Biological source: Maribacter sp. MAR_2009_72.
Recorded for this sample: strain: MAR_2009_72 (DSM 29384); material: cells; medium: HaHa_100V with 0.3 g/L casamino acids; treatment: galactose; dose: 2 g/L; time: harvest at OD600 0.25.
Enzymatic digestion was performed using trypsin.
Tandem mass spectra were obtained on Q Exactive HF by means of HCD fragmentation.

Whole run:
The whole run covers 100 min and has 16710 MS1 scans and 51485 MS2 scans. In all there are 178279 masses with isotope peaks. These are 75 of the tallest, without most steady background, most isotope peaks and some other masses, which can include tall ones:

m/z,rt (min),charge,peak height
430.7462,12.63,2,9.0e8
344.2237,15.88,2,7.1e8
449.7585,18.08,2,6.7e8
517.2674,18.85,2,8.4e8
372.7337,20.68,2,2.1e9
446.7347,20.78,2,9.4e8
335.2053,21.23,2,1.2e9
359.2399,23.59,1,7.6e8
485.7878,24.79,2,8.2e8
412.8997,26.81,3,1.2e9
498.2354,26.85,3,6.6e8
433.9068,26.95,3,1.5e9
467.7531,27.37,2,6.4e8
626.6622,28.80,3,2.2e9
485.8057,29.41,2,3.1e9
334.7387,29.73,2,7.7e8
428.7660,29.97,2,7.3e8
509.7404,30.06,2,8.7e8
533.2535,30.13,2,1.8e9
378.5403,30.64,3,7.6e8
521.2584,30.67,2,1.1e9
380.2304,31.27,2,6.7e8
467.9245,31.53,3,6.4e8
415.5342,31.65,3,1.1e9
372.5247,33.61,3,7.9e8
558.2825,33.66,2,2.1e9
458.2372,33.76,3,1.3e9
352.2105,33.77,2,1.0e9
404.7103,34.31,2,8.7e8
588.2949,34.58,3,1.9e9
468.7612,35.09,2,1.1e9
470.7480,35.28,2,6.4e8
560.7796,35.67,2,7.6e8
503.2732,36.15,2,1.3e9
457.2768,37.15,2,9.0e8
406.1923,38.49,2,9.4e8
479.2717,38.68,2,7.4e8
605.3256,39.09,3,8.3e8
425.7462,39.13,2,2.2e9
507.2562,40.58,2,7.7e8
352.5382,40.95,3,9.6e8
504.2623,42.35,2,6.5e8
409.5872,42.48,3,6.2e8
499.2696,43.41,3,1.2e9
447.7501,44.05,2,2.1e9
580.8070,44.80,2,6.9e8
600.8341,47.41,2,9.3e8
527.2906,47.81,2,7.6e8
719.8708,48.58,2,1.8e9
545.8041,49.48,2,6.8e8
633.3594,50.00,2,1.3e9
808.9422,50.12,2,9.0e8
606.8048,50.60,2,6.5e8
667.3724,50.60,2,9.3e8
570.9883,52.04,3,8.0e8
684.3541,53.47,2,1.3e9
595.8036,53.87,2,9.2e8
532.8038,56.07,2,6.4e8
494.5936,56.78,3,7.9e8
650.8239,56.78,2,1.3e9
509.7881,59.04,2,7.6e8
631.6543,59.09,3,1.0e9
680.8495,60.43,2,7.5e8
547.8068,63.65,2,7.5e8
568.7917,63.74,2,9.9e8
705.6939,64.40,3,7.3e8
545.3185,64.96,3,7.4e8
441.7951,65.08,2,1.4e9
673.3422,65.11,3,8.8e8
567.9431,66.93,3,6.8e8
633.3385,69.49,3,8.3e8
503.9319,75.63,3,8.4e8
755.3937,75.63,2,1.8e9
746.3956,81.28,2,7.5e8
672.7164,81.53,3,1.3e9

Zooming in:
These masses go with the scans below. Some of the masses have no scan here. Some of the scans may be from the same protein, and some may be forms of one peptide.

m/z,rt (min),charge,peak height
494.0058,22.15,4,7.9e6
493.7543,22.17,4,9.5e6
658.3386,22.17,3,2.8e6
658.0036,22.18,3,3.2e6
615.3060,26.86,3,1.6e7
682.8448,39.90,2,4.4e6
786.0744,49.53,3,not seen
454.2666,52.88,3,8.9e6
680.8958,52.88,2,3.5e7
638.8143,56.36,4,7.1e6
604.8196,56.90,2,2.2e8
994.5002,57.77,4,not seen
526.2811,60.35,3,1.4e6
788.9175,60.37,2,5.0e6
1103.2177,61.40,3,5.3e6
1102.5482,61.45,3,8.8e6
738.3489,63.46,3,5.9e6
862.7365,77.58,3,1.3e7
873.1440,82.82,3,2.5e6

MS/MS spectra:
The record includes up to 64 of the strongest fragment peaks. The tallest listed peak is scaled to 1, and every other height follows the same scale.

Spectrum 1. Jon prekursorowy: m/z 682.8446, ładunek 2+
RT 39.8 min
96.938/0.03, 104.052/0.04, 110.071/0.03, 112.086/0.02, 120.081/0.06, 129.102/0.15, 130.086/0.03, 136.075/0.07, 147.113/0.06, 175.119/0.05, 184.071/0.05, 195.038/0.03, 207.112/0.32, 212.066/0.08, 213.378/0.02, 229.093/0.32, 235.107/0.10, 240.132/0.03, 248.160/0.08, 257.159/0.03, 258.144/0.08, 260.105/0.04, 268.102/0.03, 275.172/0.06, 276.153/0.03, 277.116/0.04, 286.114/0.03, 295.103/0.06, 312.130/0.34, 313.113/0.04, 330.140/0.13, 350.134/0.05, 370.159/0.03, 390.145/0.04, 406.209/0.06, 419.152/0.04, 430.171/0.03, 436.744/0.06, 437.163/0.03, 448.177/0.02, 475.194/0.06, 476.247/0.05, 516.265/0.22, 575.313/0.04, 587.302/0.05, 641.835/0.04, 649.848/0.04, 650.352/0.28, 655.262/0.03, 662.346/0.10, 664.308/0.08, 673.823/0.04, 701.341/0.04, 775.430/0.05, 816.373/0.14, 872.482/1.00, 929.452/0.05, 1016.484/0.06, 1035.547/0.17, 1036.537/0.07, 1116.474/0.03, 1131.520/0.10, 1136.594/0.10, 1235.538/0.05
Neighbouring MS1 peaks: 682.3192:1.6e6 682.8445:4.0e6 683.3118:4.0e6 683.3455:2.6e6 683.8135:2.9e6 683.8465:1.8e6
Fragment ions:
ion	m/z
R-NH3 immonium	112.086
Y immonium	136.075
y1	175.119
b2-NH3	212.066
b2	229.093
internal VSA-H2O	240.132
internal VSA	258.144
b3-H2O	312.130
b3-NH3	313.113
b3	330.140
y8²⁺	436.744
b4-H2O	475.194
y4	476.247
y5	575.313
y6	662.346
y7	775.430
y8	872.482
y9	1035.547
y10	1136.594
Hits:
* NNTYPLSVSAE(me)R	85%
Source protein: argininosuccinate synthase (SAMN05192540_0694, A0A1H4K0Z5, Maribacter dokdonensis)

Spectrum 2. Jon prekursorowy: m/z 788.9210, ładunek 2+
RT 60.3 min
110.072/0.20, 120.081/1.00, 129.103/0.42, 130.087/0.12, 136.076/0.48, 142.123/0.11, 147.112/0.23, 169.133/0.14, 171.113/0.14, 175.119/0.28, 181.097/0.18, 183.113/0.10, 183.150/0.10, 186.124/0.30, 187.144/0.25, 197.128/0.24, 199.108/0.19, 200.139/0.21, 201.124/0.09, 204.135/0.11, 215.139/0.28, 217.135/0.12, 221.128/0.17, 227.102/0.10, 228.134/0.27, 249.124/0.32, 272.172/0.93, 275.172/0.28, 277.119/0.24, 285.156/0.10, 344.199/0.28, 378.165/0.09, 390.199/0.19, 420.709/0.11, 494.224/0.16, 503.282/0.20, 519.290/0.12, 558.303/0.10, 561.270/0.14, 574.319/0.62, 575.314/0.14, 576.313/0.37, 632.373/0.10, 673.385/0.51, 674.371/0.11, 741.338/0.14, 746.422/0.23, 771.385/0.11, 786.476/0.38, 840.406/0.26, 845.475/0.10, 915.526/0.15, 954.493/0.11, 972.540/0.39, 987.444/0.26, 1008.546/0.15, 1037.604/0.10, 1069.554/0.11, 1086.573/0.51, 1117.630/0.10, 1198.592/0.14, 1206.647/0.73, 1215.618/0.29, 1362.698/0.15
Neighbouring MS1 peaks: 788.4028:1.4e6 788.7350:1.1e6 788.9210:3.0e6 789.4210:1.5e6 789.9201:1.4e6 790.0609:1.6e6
Fragment ions:
ion	m/z
F immonium	120.081
y1-H2O	129.103
y1-NH3	130.087
y1	147.112
internal VA	171.113
a2	187.144
b2-H2O	197.128
y2-H2O	200.139
y2-NH3	201.124
b2	215.139
internal TF-CO	221.128
internal TF	249.124
y3	275.172
internal FE	277.119
b3-H2O	344.199
internal TFE	378.165
y4	390.199
y5	503.282
y6	574.319
y7	673.385
y8	786.476
y9	915.526
y10	972.540
y11-NH3	1069.554
y11	1086.573
y12-NH3	1198.592
y12	1215.618
y13	1362.698
Hits:
* LTFENGELVAIDGAK	90%
Source protein: argininosuccinate synthase (SAMN05192540_0694, A0A1H4K0Z5, Maribacter dokdonensis)
Likely co-fragmented peptide: LPDTNAEVM(ox)VAPTYVNLSSAVR, charge 3, m/z 788.40; its peaks: y1 175.119, y5 519.290, y6 632.373, b7 741.338, b8 840.406, b9 987.444, y9 1008.546, y11 1206.647

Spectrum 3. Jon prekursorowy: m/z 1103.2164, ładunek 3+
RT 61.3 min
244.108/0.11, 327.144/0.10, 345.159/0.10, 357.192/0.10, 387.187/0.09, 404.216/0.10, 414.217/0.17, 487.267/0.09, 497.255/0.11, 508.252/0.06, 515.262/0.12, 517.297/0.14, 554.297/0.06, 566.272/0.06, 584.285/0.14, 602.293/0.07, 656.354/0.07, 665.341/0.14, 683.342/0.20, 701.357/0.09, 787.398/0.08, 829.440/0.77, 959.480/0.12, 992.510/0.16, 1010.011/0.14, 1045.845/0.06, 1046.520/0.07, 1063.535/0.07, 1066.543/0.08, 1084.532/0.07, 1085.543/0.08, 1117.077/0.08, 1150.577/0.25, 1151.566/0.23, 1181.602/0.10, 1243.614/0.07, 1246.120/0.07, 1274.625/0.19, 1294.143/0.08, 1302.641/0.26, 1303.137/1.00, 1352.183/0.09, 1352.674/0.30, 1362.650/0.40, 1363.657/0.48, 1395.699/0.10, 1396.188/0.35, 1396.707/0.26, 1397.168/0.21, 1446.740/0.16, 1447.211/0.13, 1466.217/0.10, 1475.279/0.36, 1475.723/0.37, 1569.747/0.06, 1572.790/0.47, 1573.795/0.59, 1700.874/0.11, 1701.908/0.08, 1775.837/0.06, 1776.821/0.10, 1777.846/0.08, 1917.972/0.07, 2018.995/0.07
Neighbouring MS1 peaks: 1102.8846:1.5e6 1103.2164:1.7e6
Fragment ions:
ion	m/z
internal WG	244.108
internal WGT-H2O	327.144
internal WGT	345.159
b3	357.192
y3-NH3	387.187
y3	404.216
b4	414.217
a5	487.267
b5-H2O	497.255
b5	515.262
y4	517.297
internal PSQLQ	554.297
b6-H2O	584.285
b6	602.293
b7-H2O	683.342
b7	701.357
y7	829.440
y8	992.510
y9-NH3	1046.520
y9	1063.535
y10	1150.577
y24-NH3²⁺	1294.143
y24²⁺	1302.641
y24²⁺+i	1303.137
y25²⁺	1352.183
y25²⁺+i	1352.674
y12	1362.650
y12+i	1363.657
y26²⁺	1395.699
y28-NH3²⁺	1466.217
b15	1475.723
y14	1572.790
y14+i	1573.795
y15	1700.874
Hits:
* GLWGTSVGGEETLTSEKPLPDSAYPSQLQEK picked at isotope +3	99%
Source protein: argininosuccinate synthase (SAMN05192540_0694, A0A1H4K0Z5, Maribacter dokdonensis)

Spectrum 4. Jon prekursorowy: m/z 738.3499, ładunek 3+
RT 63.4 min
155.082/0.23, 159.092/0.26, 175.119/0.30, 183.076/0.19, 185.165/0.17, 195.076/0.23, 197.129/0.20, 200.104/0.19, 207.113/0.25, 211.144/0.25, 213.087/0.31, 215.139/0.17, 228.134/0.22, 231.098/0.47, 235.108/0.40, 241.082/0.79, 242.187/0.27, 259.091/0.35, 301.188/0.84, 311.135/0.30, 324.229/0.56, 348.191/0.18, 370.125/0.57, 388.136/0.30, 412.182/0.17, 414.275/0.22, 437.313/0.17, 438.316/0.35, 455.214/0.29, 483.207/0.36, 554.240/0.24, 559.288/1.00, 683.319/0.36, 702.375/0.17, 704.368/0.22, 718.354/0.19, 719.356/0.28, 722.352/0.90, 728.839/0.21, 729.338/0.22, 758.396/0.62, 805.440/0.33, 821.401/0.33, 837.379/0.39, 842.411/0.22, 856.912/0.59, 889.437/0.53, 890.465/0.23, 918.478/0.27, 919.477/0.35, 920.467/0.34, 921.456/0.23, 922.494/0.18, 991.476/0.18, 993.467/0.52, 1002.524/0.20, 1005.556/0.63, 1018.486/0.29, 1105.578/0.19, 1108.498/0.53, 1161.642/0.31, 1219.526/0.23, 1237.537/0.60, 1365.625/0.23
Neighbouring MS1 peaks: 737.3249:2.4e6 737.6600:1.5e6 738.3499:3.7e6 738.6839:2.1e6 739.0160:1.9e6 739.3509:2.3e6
Fragment ions:
ion	m/z
W immonium	159.092
internal AY-CO	207.113
a2	231.098
internal AY	235.108
b2-H2O	241.082
internal LK	242.187
b2	259.091
internal IAY	348.191
b3-H2O	370.125
b3	388.136
b4-H2O	483.207
b5-H2O	554.240
y4	559.288
y11²⁺	683.319
y5	722.352
y13²⁺	821.401
y6	837.379
y14²⁺	856.912
y8	993.467
y9	1108.498
y10-H2O	1219.526
y10	1237.537
y11	1365.625
Hits:
* EEEIAYLKEN(deam)GVDYPWEK	99%
Source protein: argininosuccinate synthase (SAMN05192540_0694, A0A1H4K0Z5, Maribacter dokdonensis)

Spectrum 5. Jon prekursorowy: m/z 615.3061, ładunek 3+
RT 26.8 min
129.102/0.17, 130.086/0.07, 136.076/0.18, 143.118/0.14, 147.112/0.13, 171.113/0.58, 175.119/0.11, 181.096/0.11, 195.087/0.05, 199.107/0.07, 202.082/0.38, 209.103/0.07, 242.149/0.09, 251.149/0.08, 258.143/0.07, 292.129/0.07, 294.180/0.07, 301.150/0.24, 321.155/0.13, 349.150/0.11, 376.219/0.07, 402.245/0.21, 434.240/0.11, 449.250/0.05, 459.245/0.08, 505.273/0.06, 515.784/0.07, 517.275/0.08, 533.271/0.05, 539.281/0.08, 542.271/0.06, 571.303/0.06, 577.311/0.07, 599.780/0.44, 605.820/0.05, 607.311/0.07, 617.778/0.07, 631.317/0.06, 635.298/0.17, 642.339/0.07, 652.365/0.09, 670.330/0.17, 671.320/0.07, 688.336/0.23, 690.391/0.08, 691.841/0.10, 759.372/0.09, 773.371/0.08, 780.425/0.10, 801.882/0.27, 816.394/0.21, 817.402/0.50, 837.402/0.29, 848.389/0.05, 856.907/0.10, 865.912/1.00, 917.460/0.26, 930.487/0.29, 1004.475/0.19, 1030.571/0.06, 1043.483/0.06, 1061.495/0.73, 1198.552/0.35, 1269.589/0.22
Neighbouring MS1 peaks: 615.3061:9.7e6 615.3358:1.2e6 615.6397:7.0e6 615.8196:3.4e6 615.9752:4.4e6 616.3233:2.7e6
Fragment ions:
ion	m/z
Y immonium	136.076
a2	143.118
b2	171.113
y1	175.119
internal HG	195.087
internal AH	209.103
b3	242.149
internal AGY	292.129
internal GAGY	349.150
y3	402.245
y4	517.275
y12²⁺	599.780
y5	631.317
y13²⁺	635.298
y6-H2O	670.330
y6	688.336
y14²⁺	691.841
y7	759.372
y15²⁺	773.371
y16²⁺	801.882
y8	816.394
y17²⁺	837.402
y18-H2O²⁺	856.907
y18²⁺	865.912
y10	1004.475
y11-H2O	1043.483
y11	1061.495
y12	1198.552
y13	1269.589
Hits:
* IGAGYIAHGSTGAGNDQVR	99%
Source protein: argininosuccinate synthase (SAMN05192540_0694, A0A1H4K0Z5, Maribacter dokdonensis)

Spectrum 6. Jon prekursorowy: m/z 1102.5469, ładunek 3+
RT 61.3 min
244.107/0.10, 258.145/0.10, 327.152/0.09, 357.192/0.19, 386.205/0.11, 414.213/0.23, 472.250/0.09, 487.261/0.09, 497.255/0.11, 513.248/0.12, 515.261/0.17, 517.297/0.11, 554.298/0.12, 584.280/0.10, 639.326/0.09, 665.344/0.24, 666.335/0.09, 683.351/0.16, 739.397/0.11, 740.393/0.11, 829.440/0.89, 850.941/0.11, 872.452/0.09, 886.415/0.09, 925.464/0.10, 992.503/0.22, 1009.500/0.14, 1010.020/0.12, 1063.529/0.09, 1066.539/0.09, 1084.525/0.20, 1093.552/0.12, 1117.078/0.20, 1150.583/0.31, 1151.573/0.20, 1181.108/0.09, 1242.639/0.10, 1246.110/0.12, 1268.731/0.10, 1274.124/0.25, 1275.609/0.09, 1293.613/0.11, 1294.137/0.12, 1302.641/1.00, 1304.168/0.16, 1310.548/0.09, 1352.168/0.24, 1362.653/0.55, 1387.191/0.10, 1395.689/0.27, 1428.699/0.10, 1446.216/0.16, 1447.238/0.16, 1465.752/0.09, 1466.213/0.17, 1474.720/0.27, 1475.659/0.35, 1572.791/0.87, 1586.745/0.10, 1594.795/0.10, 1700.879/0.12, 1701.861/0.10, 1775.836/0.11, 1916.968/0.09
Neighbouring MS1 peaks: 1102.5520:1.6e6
Fragment ions:
ion	m/z
internal WG	244.107
y2-H2O	258.145
b3	357.192
y3-H2O	386.205
b4	414.213
b5-H2O	497.255
b5	515.261
y4	517.297
b6-H2O	584.280
b7-H2O	683.351
y7	829.440
y15²⁺	850.941
y8	992.503
y18²⁺	1009.500
y9	1063.529
y10	1150.583
y21²⁺	1181.108
y23²⁺	1274.124
y24-NH3²⁺	1294.137
y24²⁺	1302.641
y25²⁺	1352.168
y12	1362.653
y26²⁺	1395.689
y27²⁺	1446.216
y28-NH3²⁺	1466.213
y28²⁺	1474.720
y14	1572.791
b16-H2O	1586.745
y15	1700.879
y17	1916.968
Hits:
* GLWGTSVGGEETLTSEKPLPDSAYPSQLQEK picked at isotope +1	99%
Source protein: argininosuccinate synthase (SAMN05192540_0694, A0A1H4K0Z5, Maribacter dokdonensis)

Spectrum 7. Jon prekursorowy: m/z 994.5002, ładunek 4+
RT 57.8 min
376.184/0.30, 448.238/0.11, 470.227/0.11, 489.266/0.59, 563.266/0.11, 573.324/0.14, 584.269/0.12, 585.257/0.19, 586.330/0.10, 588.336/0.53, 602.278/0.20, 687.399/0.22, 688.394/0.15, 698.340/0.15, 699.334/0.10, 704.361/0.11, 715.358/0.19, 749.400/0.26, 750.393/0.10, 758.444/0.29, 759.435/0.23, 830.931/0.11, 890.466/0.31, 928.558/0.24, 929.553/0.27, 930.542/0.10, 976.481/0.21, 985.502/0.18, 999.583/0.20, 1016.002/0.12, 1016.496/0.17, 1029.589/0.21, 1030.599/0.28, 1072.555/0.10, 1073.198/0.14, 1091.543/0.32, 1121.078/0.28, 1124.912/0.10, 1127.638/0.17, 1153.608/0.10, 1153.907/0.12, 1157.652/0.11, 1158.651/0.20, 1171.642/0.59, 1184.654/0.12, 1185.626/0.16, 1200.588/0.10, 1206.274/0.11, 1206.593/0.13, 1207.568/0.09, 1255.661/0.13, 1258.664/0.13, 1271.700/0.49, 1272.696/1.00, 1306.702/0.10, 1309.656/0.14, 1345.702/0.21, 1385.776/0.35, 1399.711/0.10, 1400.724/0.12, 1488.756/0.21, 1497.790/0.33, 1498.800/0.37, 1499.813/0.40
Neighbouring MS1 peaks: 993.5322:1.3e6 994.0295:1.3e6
Fragment ions:
ion	m/z
y5	573.324
y19³⁺	715.358
y13²⁺	749.400
y14²⁺	830.931
y18²⁺	1016.002
y18²⁺+i	1016.496
y9	1072.555
y30³⁺	1091.543
y20²⁺	1121.078
y10	1185.626
y34³⁺	1206.274
y12	1400.724
y13	1497.790
y13+i	1498.800
y13+2i	1499.813
Hits:
* GLWGTSVGGEETLTSEKPLPDSAYPSQLQEKNPTEVK picked at isotope +2	90%
Source protein: argininosuccinate synthase (SAMN05192540_0694, A0A1H4K0Z5, Maribacter dokdonensis)

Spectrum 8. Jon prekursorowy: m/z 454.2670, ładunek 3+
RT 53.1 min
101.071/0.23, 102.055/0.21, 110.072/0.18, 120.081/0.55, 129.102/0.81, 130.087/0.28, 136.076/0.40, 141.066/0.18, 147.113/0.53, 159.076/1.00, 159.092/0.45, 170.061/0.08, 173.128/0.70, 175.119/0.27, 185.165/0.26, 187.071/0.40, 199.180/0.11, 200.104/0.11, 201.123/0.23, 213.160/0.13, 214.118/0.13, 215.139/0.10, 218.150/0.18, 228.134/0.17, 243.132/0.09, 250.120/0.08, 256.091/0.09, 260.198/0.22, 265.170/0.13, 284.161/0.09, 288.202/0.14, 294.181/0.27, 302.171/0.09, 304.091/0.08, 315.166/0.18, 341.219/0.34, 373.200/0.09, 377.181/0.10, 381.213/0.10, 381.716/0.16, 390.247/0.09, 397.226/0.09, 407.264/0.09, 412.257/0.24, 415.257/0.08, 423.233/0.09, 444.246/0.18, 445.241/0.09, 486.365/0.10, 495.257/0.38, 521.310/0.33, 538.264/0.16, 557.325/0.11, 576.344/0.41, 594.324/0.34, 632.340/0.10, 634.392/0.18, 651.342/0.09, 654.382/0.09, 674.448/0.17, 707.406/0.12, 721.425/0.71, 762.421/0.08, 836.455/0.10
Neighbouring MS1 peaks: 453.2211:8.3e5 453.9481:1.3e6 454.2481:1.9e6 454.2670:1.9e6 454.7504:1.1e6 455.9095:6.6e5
Fragment ions:
ion	m/z
Q immonium	101.071
E immonium	102.055
y1-H2O	129.102
y1-NH3	130.087
Y immonium	136.076
y1	147.113
a2	185.165
y2-NH3	201.123
b2	213.160
y2	218.150
b3	341.219
internal VNY	377.181
y3	381.213
b4	412.257
y4	495.257
y5	594.324
b6	654.382
y6	707.406
y7	836.455
Hits:
* IVQAIEIVNYAK	99%
Source protein: argininosuccinate synthase (SAMN05192540_0694, A0A1H4K0Z5, Maribacter dokdonensis)

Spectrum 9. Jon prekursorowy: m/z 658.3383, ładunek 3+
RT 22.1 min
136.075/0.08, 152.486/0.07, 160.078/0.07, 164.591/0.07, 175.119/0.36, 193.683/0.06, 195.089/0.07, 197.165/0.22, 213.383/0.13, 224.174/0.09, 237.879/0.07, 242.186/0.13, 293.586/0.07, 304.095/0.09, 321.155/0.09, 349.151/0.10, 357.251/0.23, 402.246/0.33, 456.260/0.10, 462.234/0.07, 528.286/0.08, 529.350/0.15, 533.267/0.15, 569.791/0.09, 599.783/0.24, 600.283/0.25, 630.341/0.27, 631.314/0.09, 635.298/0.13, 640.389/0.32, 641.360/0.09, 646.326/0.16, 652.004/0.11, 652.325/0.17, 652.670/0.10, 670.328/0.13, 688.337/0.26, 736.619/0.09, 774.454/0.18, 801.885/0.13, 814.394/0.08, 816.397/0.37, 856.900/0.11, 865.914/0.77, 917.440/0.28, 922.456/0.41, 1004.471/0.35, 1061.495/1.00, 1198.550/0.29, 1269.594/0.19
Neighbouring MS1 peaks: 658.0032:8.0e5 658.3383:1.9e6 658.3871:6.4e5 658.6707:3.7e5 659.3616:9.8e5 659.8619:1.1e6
Fragment ions:
ion	m/z
Y immonium	136.075
y1	175.119
internal HG	195.089
b2-H2O	224.174
b2	242.186
internal GAGY	349.151
y3	402.246
b9²⁺	456.260
b11²⁺	528.286
y12²⁺	599.783
y12²⁺+i	600.283
y5	631.314
y13²⁺	635.298
precursor-H2O³⁺	652.004
precursor-NH3³⁺	652.325
y6-H2O	670.328
y6	688.337
b8	774.454
y16²⁺	801.885
y8	816.397
y18-H2O²⁺	856.900
y18²⁺	865.914
y9	917.440
y19²⁺	922.456
y10	1004.471
y11	1061.495
y12	1198.550
y13	1269.594
Hits:
* KIGAGYIAHGSTGAGNDQVR picked at isotope +1	99%
Source protein: argininosuccinate synthase (SAMN05192540_0694, A0A1H4K0Z5, Maribacter dokdonensis)

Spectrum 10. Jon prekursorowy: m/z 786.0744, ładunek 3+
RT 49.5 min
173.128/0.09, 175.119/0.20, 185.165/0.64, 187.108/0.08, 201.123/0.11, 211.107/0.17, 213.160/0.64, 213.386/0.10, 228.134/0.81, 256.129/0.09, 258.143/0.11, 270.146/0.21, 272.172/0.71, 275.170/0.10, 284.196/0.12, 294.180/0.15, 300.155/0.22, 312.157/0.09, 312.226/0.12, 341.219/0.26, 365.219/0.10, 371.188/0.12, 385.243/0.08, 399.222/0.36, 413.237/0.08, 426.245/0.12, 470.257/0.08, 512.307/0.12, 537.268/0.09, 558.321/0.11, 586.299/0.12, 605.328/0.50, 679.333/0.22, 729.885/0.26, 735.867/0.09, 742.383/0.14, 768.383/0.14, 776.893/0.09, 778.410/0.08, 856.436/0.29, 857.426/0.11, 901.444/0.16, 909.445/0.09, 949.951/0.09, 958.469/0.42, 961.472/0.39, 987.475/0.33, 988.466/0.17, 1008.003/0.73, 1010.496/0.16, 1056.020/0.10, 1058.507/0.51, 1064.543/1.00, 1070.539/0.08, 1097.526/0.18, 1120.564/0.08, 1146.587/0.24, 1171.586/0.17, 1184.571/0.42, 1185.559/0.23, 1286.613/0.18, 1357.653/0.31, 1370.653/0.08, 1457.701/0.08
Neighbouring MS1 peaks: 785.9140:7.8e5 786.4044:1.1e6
Fragment ions:
ion	m/z
y1	175.119
b2-NH3	211.107
b2	228.134
y2	272.172
b3	341.219
internal IPGP	365.219
y4	426.245
y13²⁺	729.885
y16²⁺	901.444
y17-NH3²⁺	949.951
y17²⁺	958.469
y18²⁺	1008.003
y19-NH3²⁺	1056.020
y19²⁺	1064.543
Hits:
* VQIVNNNN(deam)GERLETYAIPGPR picked at isotope +1	50%
* VQIVNN(deam)NNGERLETYAIPGPR picked at isotope +1	10%
* VQIVNNN(deam)NGERLETYAIPGPR picked at isotope +1	5%

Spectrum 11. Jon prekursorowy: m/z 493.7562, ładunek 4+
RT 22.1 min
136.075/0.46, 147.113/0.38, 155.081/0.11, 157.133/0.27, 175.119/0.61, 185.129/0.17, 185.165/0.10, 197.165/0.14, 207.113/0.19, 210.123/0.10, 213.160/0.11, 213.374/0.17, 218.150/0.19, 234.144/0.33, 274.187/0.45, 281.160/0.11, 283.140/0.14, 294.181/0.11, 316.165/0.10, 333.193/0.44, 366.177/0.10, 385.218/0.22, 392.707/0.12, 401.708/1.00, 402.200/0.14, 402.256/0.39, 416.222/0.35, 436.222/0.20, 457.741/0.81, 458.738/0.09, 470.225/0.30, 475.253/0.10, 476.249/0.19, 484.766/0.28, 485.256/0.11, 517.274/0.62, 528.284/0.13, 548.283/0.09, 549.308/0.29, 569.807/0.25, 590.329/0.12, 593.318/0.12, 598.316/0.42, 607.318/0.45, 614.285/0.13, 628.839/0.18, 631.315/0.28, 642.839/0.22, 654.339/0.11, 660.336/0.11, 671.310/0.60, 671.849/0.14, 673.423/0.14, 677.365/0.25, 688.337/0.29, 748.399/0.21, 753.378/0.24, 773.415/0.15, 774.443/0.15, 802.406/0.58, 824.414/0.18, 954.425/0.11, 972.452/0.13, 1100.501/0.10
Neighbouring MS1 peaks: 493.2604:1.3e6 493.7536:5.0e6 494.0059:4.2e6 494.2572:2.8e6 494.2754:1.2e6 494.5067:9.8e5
Against scan 5, the neutral mass is about 128.10 Da heavier. Shared peaks include that scan's y1, y4, y5 and y6.
Fragment ions:
ion	m/z
Y immonium	136.075
y1	175.119
y2	274.187
y5²⁺	316.165
y3-NH3	385.218
b10²⁺	484.766
y4	517.274
b11²⁺	528.284
b12-H2O²⁺	569.807
b6	590.329
b13-H2O²⁺	598.316
b13²⁺	607.318
y5-NH3	614.285
y5	631.315
b14²⁺	642.839
y6-NH3	671.310
y6	688.337
b8	774.443
Hits:
* KIGAGYIAHGSTGAGNDQVR	99%
Source protein: argininosuccinate synthase (SAMN05192540_0694, A0A1H4K0Z5, Maribacter dokdonensis)

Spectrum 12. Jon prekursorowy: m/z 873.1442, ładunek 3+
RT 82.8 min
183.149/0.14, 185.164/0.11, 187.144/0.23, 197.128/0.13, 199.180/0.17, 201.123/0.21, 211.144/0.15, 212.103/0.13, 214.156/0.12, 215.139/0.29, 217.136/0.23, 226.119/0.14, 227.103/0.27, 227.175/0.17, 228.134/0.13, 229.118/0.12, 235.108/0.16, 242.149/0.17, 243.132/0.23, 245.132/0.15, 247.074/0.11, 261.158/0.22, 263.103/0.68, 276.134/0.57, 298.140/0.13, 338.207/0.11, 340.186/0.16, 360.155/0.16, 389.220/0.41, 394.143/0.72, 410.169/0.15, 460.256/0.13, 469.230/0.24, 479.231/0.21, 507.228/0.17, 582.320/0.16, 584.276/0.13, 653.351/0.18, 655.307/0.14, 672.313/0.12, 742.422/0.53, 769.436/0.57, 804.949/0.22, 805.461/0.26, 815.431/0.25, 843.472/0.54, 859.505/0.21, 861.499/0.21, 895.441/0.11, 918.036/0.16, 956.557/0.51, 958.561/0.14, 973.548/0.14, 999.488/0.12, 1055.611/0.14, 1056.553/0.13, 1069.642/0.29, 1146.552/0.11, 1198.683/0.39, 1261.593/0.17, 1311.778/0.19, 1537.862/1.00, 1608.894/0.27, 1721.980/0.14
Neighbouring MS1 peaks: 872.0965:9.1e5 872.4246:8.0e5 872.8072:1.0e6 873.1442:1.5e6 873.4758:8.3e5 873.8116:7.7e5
Fragment ions:
ion	m/z
internal PI-CO	183.149
internal IT-CO	187.144
internal IT-H2O	197.128
internal II-CO	199.180
internal PI	211.144
internal QI-CO	214.156
internal IT	215.139
internal MI-CO	217.136
internal PE	227.103
internal II	227.175
a2	235.108
internal QI	242.149
internal EI	243.132
internal MI	245.132
internal DM	247.074
y2	261.158
b2	263.103
internal FQ	276.134
internal APE	298.140
internal PEI	340.186
internal IFQ	389.220
b3	394.143
internal PEIE	469.230
a4	479.231
b4	507.228
internal PEIEI	582.320
y6	742.422
y13²⁺	769.436
y14²⁺	804.949
y7	843.472
y15²⁺	861.499
b7	895.441
y16²⁺	918.036
y8	956.557
y17-NH3²⁺	973.548
y18²⁺	1055.611
y9	1069.642
y10	1198.683
y11	1311.778
y13	1537.862
y14	1608.894
y15	1721.980
Hits:
* FDMIFQIIAPEIEIITPIRDNK picked at isotope +1	99%
Source protein: argininosuccinate synthase (SAMN05192540_0694, A0A1H4K0Z5, Maribacter dokdonensis)

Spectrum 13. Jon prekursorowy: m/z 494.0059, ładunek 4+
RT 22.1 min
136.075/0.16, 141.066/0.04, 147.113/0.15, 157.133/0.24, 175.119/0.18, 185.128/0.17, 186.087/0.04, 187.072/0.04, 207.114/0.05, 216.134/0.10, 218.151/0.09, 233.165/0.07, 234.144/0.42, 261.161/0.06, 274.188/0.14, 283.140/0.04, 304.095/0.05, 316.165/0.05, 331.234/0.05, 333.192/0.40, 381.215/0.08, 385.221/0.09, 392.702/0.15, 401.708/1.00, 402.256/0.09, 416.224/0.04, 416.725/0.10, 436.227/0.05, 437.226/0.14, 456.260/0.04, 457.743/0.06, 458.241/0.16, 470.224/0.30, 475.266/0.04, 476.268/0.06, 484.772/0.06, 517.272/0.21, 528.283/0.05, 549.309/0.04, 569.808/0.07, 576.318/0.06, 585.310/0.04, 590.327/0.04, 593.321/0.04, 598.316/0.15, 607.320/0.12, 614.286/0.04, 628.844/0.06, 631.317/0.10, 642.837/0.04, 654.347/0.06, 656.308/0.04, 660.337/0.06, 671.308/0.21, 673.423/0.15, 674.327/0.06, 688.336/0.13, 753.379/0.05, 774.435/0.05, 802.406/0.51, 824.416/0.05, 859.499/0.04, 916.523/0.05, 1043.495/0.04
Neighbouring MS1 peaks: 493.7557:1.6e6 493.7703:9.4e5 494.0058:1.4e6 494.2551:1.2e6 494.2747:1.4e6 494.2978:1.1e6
Fragment ions:
ion	m/z
Y immonium	136.075
y1	175.119
internal GAG	186.087
y2	274.188
y5²⁺	316.165
y3-NH3	385.221
b9²⁺	456.260
b10²⁺	484.772
y4	517.272
b11²⁺	528.283
b12-H2O²⁺	569.808
b6	590.327
b13-H2O²⁺	598.316
b13²⁺	607.320
y5-NH3	614.286
y5	631.317
b14²⁺	642.837
y6-NH3	671.308
y6	688.336
y11-H2O	1043.495
Hits:
* KIGAGYIAHGSTGAGNDQVR picked at isotope +1	99%
Source protein: argininosuccinate synthase (SAMN05192540_0694, A0A1H4K0Z5, Maribacter dokdonensis)

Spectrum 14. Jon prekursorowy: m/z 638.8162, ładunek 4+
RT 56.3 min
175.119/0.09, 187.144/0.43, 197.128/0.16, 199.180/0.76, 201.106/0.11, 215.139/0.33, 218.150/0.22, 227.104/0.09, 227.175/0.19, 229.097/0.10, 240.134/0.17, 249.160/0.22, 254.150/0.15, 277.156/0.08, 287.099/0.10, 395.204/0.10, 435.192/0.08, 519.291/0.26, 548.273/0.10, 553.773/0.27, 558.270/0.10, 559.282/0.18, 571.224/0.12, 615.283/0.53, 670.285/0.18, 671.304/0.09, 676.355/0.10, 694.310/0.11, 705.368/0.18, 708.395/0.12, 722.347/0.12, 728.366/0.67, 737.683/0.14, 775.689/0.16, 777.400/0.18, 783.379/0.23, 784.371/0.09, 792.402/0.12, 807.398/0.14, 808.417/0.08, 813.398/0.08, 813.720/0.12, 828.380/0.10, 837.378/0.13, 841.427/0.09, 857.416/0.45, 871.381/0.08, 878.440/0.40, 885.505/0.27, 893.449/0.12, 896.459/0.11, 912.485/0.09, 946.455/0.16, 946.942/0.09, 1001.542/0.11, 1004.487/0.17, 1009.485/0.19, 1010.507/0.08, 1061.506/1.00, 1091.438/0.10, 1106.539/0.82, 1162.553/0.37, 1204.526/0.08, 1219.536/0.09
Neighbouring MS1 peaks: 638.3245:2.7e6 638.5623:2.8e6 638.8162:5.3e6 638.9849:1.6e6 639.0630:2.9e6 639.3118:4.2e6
Against scan 4, this peptide measures about 339.21 Da heavier. The peaks in common include scan 4's y4, y5 and y6.
Fragment ions:
ion	m/z
y4	559.282
y5	722.347
b6	728.366
y20³⁺	813.720
y6	837.378
b7	841.427
b8	912.485
y18²⁺	1106.539
y10-NH3	1219.536
Hits:
* LAREEEIAYLKENGVDYPWEK	65%
Source protein: argininosuccinate synthase (SAMN05192540_0694, A0A1H4K0Z5, Maribacter dokdonensis), if the peptide is right

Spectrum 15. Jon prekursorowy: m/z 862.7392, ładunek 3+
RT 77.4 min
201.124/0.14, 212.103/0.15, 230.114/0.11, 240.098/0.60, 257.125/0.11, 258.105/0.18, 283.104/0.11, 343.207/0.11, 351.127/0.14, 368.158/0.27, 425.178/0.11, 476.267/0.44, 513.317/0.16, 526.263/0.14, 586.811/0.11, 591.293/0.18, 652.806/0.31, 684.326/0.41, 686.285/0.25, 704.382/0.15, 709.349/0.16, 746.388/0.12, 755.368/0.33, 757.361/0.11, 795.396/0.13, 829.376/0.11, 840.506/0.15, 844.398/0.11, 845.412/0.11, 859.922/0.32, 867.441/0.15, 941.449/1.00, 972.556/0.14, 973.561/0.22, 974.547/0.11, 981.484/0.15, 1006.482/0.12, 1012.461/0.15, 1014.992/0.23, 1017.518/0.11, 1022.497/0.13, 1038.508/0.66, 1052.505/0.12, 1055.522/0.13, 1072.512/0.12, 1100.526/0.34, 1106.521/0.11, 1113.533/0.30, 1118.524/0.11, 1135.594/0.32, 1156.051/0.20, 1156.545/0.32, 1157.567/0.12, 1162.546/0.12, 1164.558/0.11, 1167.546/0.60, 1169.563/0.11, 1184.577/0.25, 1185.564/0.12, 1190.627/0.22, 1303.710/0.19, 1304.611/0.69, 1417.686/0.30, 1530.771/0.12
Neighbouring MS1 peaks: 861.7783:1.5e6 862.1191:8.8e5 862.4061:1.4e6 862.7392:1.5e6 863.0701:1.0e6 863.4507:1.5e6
Fragment ions:
ion	m/z
a2	230.114
b2-H2O	240.098
internal QQ	257.125
b2	258.105
b3-H2O	368.158
b4-H2O	425.178
y4	476.267
y5	591.293
y11²⁺	652.806
b6-H2O	686.285
y6	704.382
y12²⁺	709.349
y15²⁺	859.922
y7	867.441
y16²⁺	941.449
y8	981.484
y17-NH3²⁺	1006.482
y17²⁺	1014.992
y9	1038.508
y19²⁺	1100.526
y20-NH3²⁺	1156.051
y20-NH3²⁺+i	1156.545
y20²⁺	1164.558
y10	1167.546
y11	1304.611
y12	1417.686
y13	1530.771
Hits:
* EQQGNFYGMLLHEGNYLDAVMR picked at isotope +1	90%

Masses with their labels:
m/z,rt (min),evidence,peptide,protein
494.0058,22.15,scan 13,KIGAGYIAHGSTGAGNDQVR picked at isotope +1,argininosuccinate synthase (A0A1H4K0Z5)
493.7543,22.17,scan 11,KIGAGYIAHGSTGAGNDQVR,argininosuccinate synthase (A0A1H4K0Z5)
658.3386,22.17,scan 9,KIGAGYIAHGSTGAGNDQVR picked at isotope +1,argininosuccinate synthase (A0A1H4K0Z5)
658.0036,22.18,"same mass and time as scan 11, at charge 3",KIGAGYIAHGSTGAGNDQVR,argininosuccinate synthase (A0A1H4K0Z5)
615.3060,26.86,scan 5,IGAGYIAHGSTGAGNDQVR,argininosuccinate synthase (A0A1H4K0Z5)
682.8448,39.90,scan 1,NNTYPLSVSAE(me)R,argininosuccinate synthase (A0A1H4K0Z5)
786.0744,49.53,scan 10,VQIVNNNN(deam)GERLETYAIPGPR picked at isotope +1 (uncertain),-
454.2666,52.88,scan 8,IVQAIEIVNYAK,argininosuccinate synthase (A0A1H4K0Z5)
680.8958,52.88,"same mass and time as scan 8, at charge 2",IVQAIEIVNYAK,argininosuccinate synthase (A0A1H4K0Z5)
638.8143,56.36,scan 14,LAREEEIAYLKENGVDYPWEK (uncertain),"argininosuccinate synthase (A0A1H4K0Z5), if the peptide is right"
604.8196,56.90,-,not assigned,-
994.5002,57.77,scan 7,GLWGTSVGGEETLTSEKPLPDSAYPSQLQEKNPTEVK picked at isotope +2,argininosuccinate synthase (A0A1H4K0Z5)
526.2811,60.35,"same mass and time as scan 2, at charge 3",LTFENGELVAIDGAK,argininosuccinate synthase (A0A1H4K0Z5)
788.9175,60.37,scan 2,LTFENGELVAIDGAK,argininosuccinate synthase (A0A1H4K0Z5)
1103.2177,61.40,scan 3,GLWGTSVGGEETLTSEKPLPDSAYPSQLQEK picked at isotope +3,argininosuccinate synthase (A0A1H4K0Z5)
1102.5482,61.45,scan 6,GLWGTSVGGEETLTSEKPLPDSAYPSQLQEK picked at isotope +1,argininosuccinate synthase (A0A1H4K0Z5)
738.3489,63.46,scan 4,EEEIAYLKEN(deam)GVDYPWEK,argininosuccinate synthase (A0A1H4K0Z5)
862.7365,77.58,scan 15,EQQGNFYGMLLHEGNYLDAVMR picked at isotope +1,-
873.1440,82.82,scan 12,FDMIFQIIAPEIEIITPIRDNK picked at isotope +1,argininosuccinate synthase (A0A1H4K0Z5)

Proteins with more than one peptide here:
- Scans 1, 2, 3, 4, 5, 6, 7, 8, 9, 11, 12 and 13: 9 peptides of argininosuccinate synthase (SAMN05192540_0694, A0A1H4K0Z5, Maribacter dokdonensis). These scans cover residues 84-149, 153-170 and 178-229 of its 395 residues. Scan 14 may belong here too.